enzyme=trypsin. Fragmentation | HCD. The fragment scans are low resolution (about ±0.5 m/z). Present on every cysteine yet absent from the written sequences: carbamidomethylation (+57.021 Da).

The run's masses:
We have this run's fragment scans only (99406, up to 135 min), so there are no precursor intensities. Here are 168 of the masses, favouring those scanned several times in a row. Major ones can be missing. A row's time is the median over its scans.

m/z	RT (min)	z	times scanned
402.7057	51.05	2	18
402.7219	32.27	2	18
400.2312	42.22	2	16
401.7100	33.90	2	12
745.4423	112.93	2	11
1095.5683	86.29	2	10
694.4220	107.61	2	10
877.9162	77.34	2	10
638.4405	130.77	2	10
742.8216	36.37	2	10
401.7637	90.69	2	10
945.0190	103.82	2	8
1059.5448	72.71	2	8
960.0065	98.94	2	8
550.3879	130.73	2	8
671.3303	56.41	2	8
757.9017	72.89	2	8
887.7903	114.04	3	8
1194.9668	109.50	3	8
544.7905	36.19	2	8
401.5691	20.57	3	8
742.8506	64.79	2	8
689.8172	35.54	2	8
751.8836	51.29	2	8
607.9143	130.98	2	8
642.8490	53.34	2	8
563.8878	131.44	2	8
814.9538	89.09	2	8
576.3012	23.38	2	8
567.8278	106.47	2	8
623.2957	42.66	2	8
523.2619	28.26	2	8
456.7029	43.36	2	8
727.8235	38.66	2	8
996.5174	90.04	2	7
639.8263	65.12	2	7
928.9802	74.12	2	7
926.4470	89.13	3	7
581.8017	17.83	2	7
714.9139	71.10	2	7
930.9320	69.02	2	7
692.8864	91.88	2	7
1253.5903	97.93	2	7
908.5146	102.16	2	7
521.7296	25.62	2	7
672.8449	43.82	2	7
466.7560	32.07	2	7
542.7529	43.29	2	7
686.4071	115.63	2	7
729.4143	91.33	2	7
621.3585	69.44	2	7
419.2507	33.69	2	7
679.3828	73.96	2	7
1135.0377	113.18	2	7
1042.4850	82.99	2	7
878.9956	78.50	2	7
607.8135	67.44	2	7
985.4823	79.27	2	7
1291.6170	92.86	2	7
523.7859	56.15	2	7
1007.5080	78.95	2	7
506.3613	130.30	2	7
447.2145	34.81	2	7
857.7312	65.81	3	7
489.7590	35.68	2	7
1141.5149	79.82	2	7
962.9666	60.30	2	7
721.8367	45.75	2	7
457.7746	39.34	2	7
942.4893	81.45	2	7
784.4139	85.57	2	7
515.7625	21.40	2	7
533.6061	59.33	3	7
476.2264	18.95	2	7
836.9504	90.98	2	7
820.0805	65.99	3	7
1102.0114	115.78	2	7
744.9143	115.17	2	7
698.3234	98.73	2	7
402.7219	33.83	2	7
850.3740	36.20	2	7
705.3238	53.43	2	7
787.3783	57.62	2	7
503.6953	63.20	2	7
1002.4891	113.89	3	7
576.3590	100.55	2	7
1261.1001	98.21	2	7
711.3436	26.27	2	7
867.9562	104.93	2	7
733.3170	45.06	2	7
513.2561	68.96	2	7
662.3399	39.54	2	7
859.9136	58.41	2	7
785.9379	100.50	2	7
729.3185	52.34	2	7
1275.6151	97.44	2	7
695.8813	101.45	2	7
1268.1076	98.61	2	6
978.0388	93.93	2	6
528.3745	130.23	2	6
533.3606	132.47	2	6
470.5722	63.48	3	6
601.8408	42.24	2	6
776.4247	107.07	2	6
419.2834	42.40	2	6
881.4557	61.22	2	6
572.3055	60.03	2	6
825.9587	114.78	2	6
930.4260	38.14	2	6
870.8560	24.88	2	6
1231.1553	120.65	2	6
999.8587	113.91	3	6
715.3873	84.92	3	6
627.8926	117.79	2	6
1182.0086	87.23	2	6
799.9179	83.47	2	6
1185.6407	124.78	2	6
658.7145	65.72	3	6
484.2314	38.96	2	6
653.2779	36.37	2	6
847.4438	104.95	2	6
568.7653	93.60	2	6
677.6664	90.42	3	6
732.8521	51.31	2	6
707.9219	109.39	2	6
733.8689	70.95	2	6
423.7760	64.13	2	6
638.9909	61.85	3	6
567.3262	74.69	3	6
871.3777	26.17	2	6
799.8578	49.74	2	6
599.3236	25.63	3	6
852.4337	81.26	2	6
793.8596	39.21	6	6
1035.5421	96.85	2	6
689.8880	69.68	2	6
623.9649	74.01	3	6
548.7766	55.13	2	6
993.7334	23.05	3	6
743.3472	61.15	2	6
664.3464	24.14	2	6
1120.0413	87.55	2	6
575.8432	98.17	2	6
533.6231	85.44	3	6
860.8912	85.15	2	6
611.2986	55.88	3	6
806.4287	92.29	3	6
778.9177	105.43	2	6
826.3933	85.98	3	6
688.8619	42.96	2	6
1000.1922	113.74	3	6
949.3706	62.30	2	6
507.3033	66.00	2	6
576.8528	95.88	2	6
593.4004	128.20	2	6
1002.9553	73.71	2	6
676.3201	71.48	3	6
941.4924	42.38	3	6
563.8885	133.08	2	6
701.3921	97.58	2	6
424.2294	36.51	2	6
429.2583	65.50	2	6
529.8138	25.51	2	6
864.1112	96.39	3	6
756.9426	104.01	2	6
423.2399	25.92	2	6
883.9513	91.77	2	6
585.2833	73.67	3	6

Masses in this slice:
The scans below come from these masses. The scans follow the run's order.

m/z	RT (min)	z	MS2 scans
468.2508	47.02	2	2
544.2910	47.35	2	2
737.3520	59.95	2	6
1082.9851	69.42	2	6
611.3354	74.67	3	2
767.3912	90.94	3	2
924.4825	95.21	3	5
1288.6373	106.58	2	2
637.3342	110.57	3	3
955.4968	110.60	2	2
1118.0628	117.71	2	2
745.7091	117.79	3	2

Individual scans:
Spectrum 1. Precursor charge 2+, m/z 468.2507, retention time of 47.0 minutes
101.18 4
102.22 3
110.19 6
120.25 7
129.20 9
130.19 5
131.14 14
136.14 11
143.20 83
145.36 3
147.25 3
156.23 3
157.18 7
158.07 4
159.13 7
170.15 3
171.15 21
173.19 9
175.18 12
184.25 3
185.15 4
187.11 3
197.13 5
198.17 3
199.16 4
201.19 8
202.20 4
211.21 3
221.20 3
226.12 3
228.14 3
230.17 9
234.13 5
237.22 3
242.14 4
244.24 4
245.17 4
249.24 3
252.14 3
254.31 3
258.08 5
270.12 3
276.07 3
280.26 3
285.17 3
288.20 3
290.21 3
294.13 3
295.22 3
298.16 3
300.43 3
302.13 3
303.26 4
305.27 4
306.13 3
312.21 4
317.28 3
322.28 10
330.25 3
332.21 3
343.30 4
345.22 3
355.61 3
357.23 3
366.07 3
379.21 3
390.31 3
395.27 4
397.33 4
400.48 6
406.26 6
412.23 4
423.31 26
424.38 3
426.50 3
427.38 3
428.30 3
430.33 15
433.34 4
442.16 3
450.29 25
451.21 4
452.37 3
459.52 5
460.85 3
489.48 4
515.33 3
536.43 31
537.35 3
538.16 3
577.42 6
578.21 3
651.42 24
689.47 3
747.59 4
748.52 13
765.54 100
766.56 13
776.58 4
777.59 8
Leading candidate: AVNDITFR 99%
Identified fragments: immonium F at 120.25, a2 at 143.20, y1-18 at 157.18, b2 at 171.15, y1 at 175.18, b3 at 285.17, y2-17 at 305.27, y2 at 322.28, y3-17 at 406.26, y3 at 423.31, y3 13C at 424.38, y4 at 536.43, y4 13C at 537.35, y5 at 651.42, y6-17 at 748.52, y6 at 765.54, y6 13C at 766.56

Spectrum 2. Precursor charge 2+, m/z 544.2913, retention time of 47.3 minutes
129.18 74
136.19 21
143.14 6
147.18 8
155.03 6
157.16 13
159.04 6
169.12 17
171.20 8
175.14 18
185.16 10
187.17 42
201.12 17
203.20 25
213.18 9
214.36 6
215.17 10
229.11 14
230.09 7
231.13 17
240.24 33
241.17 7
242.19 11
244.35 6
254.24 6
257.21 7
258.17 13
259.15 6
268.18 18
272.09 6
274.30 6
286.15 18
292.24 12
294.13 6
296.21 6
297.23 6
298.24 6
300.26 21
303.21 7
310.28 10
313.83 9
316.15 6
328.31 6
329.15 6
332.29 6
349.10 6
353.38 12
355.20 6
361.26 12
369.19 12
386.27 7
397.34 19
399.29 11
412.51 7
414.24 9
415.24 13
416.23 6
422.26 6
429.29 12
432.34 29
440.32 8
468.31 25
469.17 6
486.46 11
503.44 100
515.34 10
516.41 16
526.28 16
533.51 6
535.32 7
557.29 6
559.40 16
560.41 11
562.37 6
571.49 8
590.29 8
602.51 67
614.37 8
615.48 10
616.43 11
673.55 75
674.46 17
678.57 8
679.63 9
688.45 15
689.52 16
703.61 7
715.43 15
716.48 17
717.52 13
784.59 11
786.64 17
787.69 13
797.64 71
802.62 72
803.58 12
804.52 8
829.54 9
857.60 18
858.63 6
Leading candidate: EGVEAVAASVR 99%
Identified fragments: b2-18 at 169.12, y1 at 175.14, b2 at 187.17, y2-17 at 257.21, a3 at 258.17, b3-18 at 268.18, y2 at 274.30, b3 at 286.15, y3 at 361.26, b4-18 at 397.34, b4 at 415.24, y4 at 432.34, b5-18 at 468.31, b5-18 13C at 469.17, b5 or y5-17 at 486.46, y5 at 503.44, y6 at 602.51, y7 at 673.55, y7 13C at 674.46, y8 at 802.62, y8 13C at 803.58

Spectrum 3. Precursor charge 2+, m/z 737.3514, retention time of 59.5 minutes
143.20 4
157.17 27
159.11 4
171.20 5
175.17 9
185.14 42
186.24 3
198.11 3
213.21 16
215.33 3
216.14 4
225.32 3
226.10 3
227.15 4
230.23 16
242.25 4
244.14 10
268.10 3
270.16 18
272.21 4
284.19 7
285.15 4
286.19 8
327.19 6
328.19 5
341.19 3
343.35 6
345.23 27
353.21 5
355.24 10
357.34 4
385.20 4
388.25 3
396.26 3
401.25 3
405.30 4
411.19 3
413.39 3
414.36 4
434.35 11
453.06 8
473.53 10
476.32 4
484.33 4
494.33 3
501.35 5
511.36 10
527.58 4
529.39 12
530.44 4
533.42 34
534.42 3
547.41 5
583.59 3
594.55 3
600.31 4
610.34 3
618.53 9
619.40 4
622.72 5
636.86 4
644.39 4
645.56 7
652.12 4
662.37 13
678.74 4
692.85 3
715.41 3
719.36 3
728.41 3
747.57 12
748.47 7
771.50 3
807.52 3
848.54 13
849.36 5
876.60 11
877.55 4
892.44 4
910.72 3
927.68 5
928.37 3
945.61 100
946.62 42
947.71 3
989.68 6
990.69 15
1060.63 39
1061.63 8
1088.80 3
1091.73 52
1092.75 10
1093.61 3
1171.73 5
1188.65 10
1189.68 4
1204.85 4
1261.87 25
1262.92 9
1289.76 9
Leading candidate: ALTQDPWEGATER 99%
Identified fragments: a2 or y1-18 at 157.17, y1 at 175.17, b2 at 185.14, b4-18 at 396.26, y3 at 405.30, b4 at 414.36, y8^2 at 473.53, y4 at 476.32, a5 at 501.35, b5-18 at 511.36, b5 at 529.39, b5 13C at 530.44, y5 at 533.42, y5 13C at 534.42, y6-18 at 644.39, y6 at 662.37, y7 at 848.54, y7 13C at 849.36, y8 at 945.61, y8 13C at 946.62, y9 at 1060.63, y9 13C at 1061.63, y10-17 at 1171.73, y10 at 1188.65, y10 13C at 1189.68, y11 at 1289.76

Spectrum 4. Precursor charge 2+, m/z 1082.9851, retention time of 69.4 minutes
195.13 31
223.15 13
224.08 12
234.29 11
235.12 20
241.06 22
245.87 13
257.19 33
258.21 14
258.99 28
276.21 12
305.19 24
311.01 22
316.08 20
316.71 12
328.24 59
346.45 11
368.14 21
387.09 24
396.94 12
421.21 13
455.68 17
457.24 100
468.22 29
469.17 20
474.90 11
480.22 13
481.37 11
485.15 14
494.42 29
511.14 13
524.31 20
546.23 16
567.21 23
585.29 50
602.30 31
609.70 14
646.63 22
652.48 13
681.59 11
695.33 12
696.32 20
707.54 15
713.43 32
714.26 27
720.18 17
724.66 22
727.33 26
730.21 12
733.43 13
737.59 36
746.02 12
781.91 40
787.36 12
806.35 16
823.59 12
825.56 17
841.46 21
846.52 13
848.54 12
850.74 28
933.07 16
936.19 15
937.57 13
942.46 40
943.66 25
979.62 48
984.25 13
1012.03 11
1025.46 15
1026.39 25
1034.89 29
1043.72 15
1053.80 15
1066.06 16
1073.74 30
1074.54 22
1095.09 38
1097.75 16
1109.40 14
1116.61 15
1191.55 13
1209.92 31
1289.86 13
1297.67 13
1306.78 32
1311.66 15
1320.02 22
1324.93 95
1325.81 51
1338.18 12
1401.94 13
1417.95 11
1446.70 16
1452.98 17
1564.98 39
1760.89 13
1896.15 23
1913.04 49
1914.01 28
Leading candidate: none found

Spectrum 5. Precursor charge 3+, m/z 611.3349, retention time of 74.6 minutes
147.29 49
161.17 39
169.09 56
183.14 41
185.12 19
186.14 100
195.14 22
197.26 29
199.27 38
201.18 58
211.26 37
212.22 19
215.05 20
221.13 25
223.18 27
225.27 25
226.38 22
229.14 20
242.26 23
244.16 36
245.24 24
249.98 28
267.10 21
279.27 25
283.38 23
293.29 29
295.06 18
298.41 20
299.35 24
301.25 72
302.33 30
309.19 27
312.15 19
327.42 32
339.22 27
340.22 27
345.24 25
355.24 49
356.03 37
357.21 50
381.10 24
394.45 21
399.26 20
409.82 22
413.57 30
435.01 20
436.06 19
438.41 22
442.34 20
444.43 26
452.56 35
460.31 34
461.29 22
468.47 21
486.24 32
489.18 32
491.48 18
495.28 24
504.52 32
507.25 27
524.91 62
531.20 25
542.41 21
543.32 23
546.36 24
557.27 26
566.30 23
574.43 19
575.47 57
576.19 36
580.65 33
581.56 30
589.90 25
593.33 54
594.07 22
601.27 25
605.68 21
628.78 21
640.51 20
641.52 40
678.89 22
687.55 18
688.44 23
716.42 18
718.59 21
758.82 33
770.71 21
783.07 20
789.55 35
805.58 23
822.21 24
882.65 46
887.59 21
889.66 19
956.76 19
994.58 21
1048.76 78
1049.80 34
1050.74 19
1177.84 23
Leading candidate: GQIQDIEPEQIHLAIK 90%
Identified fragments: y1 at 147.29, b2 at 186.14, y2-18 at 242.26, b3 at 299.35, y4 at 444.43, y9^2 at 524.91, b5 at 542.41, precursor-18^3 at 605.68, y7-17 at 805.58, y9 at 1048.76, y9 13C at 1049.80, y10 at 1177.84

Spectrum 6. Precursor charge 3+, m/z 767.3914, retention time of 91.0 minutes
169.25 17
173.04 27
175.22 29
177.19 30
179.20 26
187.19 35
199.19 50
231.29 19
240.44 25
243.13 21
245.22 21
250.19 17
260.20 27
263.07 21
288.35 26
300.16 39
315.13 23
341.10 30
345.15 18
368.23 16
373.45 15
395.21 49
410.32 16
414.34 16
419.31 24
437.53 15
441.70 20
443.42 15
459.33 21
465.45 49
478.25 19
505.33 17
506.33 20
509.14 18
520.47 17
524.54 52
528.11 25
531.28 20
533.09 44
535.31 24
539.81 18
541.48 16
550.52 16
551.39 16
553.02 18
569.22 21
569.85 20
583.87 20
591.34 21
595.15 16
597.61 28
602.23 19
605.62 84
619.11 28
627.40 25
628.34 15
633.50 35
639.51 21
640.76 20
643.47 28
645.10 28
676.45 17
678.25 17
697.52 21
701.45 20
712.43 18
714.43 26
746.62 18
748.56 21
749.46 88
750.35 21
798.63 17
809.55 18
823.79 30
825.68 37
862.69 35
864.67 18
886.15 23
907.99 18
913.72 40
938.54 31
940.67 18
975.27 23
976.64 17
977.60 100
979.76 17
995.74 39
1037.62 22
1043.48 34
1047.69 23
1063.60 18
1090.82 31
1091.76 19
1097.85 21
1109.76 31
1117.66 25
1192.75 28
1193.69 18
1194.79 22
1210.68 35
Leading candidate: IITHPNFNGNTLDNDIM(ox)LIK with an M+1 precursor 85%
Identified fragments: a2 at 199.19, y2 at 260.20, y3 at 373.45, b4 at 465.45, y4 at 520.47, b11^2 at 605.62, y5 at 633.50, b6 at 676.45, y6 at 748.56, b7 at 823.79, y7 at 862.69, b9-18 at 976.64, y8 at 977.60, y9 at 1090.82, y9 13C at 1091.76

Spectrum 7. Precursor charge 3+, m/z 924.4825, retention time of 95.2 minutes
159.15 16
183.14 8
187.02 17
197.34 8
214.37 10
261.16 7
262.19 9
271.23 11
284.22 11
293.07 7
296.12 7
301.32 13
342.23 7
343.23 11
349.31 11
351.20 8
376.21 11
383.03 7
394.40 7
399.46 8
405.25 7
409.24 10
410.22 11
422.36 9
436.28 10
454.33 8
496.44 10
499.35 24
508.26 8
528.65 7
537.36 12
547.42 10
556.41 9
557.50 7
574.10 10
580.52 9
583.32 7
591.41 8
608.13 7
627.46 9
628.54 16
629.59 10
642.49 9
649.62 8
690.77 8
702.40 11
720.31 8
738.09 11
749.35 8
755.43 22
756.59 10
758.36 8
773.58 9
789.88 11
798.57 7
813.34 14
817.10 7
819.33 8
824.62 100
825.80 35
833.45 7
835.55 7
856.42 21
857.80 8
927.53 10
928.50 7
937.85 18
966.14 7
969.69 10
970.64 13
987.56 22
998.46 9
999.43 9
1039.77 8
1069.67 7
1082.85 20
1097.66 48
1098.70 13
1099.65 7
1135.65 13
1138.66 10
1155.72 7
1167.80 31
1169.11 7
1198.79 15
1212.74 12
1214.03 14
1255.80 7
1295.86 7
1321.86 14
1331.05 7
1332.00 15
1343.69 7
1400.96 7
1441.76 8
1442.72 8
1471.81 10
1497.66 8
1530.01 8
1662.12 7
Leading candidate: NRLDEQGNAVGTGEYETLPVQLVLR 99%
Identified fragments: b2 at 271.23, b4 at 499.35, y5 at 628.54, b7 at 813.34, y7 at 824.62, y7 13C at 825.80, b8 at 927.53, b8 13C at 928.50, y8 at 937.85, b9 at 998.46, a10 at 1069.67, b10 at 1097.66, b10 13C at 1098.70, y10 at 1167.80, b12 at 1255.80, b14 at 1441.76, b14 13C at 1442.72

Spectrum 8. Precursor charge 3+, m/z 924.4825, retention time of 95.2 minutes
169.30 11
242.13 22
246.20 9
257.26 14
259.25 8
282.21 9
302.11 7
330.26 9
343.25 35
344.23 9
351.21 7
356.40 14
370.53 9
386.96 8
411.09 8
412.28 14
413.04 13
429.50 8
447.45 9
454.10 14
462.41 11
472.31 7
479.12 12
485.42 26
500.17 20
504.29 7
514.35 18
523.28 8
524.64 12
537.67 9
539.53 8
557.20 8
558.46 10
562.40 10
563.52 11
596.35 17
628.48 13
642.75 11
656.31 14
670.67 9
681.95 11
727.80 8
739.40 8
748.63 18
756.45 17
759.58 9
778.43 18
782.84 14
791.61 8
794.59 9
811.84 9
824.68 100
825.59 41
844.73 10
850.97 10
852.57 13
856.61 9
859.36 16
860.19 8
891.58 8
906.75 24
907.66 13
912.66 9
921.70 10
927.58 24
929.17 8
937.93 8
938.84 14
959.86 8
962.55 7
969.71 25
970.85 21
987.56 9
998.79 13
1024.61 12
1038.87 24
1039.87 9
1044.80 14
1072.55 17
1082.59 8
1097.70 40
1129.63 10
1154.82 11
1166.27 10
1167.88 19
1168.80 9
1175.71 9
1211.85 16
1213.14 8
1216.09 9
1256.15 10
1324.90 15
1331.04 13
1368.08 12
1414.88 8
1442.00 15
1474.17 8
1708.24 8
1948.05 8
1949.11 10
The same precursor as scan 7 and at about the same time. The peaks in common include that scan's b8, b10, y7 and y10.
Leading candidate: NRLDEQGNAVGTGEYETLPVQLVLR 99%
Identified fragments: a3 at 356.40, b9^2 at 500.17, b6-17 at 739.40, b6 at 756.45, y7 at 824.68, y7 13C at 825.59, b8 at 927.58, y9 at 1038.87, y9 13C at 1039.87, b20^2 or y20^2 at 1072.55, b10 at 1097.70, b11 at 1154.82, y10 at 1167.88, y10 13C at 1168.80, y11 at 1331.04, b18 at 1948.05, b18 13C at 1949.11

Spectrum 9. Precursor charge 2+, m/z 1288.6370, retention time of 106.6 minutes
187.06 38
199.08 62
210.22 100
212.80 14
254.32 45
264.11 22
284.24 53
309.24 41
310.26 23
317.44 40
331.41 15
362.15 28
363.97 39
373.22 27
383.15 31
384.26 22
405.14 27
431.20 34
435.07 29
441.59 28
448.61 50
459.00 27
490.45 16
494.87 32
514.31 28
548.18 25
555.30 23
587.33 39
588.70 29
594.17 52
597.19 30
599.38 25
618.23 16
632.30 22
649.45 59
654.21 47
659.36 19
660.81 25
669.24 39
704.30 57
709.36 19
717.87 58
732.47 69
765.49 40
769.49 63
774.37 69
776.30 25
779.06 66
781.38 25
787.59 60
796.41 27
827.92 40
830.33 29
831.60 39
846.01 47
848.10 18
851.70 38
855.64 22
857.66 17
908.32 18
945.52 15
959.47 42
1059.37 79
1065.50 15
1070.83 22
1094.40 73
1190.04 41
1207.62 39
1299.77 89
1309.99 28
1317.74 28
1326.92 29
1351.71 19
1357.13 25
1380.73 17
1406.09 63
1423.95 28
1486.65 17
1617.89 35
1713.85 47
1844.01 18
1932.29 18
Leading candidate: DAM(ox)VDLALGGLGEPTYTSVYPVYK with an M+1 precursor 90%
Identified fragments: b2 at 187.06, a4 at 405.14, b5 at 548.18, y5 at 669.24, a7 at 704.30, b7 at 732.47, y7 at 855.64, b10 at 959.47, y11 at 1317.74, y13-17 at 1486.65, y17 at 1844.01

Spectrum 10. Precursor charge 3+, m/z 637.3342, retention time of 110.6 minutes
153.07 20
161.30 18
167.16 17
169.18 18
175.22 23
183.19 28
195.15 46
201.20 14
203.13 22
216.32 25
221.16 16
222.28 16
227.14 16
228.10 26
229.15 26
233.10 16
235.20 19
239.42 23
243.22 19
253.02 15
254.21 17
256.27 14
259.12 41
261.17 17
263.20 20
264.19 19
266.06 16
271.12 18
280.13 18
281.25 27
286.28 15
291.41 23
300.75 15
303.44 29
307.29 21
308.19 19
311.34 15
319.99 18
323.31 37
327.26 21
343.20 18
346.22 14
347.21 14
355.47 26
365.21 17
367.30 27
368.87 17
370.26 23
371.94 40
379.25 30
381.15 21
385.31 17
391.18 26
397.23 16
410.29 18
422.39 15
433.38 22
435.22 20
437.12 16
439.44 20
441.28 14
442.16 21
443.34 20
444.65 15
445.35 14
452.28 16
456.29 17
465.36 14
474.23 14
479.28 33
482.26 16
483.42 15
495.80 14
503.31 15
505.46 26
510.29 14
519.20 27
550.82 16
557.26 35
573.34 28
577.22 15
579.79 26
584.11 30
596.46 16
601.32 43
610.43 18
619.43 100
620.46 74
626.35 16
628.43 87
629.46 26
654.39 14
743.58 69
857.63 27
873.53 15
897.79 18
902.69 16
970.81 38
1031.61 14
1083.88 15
Leading candidate: GDEIEAVILNIDPVEQR 90%
Identified fragments: y1 at 175.22, y2 at 303.44, y5 at 628.43, y5 13C at 629.46, y6 at 743.58, y8 at 970.81, y9 at 1083.88

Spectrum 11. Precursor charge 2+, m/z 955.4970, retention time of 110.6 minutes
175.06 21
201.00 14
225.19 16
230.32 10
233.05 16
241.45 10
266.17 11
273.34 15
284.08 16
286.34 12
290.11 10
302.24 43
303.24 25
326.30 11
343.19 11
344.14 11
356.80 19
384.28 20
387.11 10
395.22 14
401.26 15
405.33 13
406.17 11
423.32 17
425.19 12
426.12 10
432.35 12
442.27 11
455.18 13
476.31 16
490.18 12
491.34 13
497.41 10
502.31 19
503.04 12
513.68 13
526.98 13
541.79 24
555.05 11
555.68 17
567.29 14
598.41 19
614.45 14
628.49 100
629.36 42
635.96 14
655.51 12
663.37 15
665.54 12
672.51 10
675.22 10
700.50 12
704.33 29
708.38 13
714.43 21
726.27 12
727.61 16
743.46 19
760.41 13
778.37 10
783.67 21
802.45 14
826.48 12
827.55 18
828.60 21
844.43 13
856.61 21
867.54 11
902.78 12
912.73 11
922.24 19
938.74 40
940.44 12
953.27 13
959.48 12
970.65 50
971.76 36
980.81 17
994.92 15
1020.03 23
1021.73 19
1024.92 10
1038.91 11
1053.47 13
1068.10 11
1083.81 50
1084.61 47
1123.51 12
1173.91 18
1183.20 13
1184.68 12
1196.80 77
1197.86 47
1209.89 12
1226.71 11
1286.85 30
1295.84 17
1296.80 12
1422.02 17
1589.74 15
Same neutral mass as scan 10, at another charge and at about the same time. The peaks in common include that scan's y5, y6, y8 and y9.
Leading candidate: GDEIEAVILNIDPVEQR 99%
Identified fragments: b3 at 302.24, y3 at 432.35, y5 at 628.49, y5 13C at 629.36, b7 at 714.43, y6 at 743.46, b8 at 827.55, y7 at 856.61, y8 at 970.65, y8 13C at 971.76, y9 at 1083.81, y10 at 1196.80, y10 13C at 1197.86, y11 at 1295.84, y11 13C at 1296.80

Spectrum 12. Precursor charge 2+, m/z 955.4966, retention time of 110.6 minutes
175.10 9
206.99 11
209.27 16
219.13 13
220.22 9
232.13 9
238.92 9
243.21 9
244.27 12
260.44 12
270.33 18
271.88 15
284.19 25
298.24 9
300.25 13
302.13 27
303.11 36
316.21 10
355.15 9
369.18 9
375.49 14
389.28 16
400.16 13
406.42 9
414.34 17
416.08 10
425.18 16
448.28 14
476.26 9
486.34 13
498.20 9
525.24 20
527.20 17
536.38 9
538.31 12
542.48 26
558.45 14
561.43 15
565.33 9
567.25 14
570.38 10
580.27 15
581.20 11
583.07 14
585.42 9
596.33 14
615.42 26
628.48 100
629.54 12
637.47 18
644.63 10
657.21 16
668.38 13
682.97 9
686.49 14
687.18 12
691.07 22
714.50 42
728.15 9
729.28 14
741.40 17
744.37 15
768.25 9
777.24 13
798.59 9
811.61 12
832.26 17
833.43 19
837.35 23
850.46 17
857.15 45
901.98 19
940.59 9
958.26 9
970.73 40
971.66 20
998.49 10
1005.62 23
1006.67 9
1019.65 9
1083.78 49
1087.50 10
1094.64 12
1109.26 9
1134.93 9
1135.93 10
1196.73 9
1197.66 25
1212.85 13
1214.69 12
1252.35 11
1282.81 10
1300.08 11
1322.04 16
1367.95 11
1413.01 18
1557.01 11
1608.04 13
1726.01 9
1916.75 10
Same precursor as scan 11 and at about the same time. Shared peaks include that scan's b3, b7, y5, y8, y9 and y10.
Leading candidate: GDEIEAVILNIDPVEQR 98%
Identified fragments: y1 at 175.10, b3-18 at 284.19, b3 at 302.13, y2 at 303.11, y3-18 at 414.34, y9^2 at 542.48, b6 at 615.42, y5 at 628.48, y5 13C at 629.54, a7 at 686.49, b7 at 714.50, b9 at 940.59, y8 at 970.73, y8 13C at 971.66, y9 at 1083.78, y10 at 1196.73, b12 at 1282.81, b15 at 1608.04

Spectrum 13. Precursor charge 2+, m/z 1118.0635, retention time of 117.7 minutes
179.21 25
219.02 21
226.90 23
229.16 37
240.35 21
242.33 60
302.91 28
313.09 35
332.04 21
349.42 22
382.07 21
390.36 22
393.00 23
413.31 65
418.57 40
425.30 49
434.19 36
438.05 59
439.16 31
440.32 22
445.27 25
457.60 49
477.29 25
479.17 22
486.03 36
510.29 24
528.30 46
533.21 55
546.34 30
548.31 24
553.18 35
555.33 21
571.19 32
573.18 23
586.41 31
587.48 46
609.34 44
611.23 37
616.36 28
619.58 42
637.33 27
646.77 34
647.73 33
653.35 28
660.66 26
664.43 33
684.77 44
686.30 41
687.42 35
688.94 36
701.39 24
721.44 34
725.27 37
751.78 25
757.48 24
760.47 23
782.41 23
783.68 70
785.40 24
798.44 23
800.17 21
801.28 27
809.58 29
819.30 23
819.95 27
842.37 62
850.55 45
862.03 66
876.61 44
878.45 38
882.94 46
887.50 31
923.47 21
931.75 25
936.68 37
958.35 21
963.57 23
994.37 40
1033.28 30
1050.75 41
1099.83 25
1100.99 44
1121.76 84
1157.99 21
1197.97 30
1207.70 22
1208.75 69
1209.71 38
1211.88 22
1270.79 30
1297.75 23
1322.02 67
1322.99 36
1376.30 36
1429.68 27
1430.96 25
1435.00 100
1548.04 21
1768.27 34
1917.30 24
Leading candidate: DVESADALIISAYSLTEGPQR 99%
Identified fragments: b4-18 at 413.31, y4 at 457.60, y5 at 586.41, y15-18^2 at 801.28, y9 at 1050.75, y10 at 1121.76, y11 at 1208.75, y11 13C at 1209.71, y12 at 1322.02, y12 13C at 1322.99, y13 at 1435.00, y14 at 1548.04

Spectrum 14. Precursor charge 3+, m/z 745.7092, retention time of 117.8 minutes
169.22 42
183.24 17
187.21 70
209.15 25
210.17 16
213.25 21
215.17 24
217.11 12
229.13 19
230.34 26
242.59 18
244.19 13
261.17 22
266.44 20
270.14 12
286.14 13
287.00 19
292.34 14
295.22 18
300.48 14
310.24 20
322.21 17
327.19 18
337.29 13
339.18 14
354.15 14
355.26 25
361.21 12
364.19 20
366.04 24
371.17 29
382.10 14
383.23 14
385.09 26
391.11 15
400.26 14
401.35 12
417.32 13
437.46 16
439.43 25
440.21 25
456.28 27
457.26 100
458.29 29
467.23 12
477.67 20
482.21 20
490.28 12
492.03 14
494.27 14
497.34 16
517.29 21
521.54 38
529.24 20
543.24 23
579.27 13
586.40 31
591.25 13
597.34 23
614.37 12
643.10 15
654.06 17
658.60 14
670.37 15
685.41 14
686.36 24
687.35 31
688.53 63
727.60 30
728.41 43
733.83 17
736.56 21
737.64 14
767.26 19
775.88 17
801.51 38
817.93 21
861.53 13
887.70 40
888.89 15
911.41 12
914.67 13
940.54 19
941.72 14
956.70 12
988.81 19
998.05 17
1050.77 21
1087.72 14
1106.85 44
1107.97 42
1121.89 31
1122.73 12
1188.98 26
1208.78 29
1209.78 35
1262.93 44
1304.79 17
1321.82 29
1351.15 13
Same neutral mass as scan 13, at another charge and at about the same time. The peaks in common include that scan's y4, y5, y9, y10, y11 and y12.
Leading candidate: DVESADALIISAYSLTEGPQR 99%
Identified fragments: a2 at 187.21, b2 at 215.17, y3 at 400.26, y4 at 457.26, y4 13C at 458.29, y5 at 586.40, b7-18 or y6-17 at 670.37, y6 at 687.35, b7 at 688.53, b8 at 801.51, y8 at 887.70, y8 13C at 888.89, b9 at 914.67, y9 at 1050.77, y10 at 1121.89, y10 13C at 1122.73, y11 at 1208.78, y12 at 1321.82

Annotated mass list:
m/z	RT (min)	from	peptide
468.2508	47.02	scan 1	AVNDITFR
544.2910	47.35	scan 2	EGVEAVAASVR
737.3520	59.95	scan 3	ALTQDPWEGATER
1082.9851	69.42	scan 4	unknown
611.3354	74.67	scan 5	GQIQDIEPEQIHLAIK
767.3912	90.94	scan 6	IITHPNFNGNTLDNDIM(ox)LIK with an M+1 precursor
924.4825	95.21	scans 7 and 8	NRLDEQGNAVGTGEYETLPVQLVLR
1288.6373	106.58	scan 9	DAM(ox)VDLALGGLGEPTYTSVYPVYK with an M+1 precursor
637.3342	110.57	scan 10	GDEIEAVILNIDPVEQR
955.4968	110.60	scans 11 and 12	GDEIEAVILNIDPVEQR
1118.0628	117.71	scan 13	DVESADALIISAYSLTEGPQR
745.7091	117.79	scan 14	DVESADALIISAYSLTEGPQR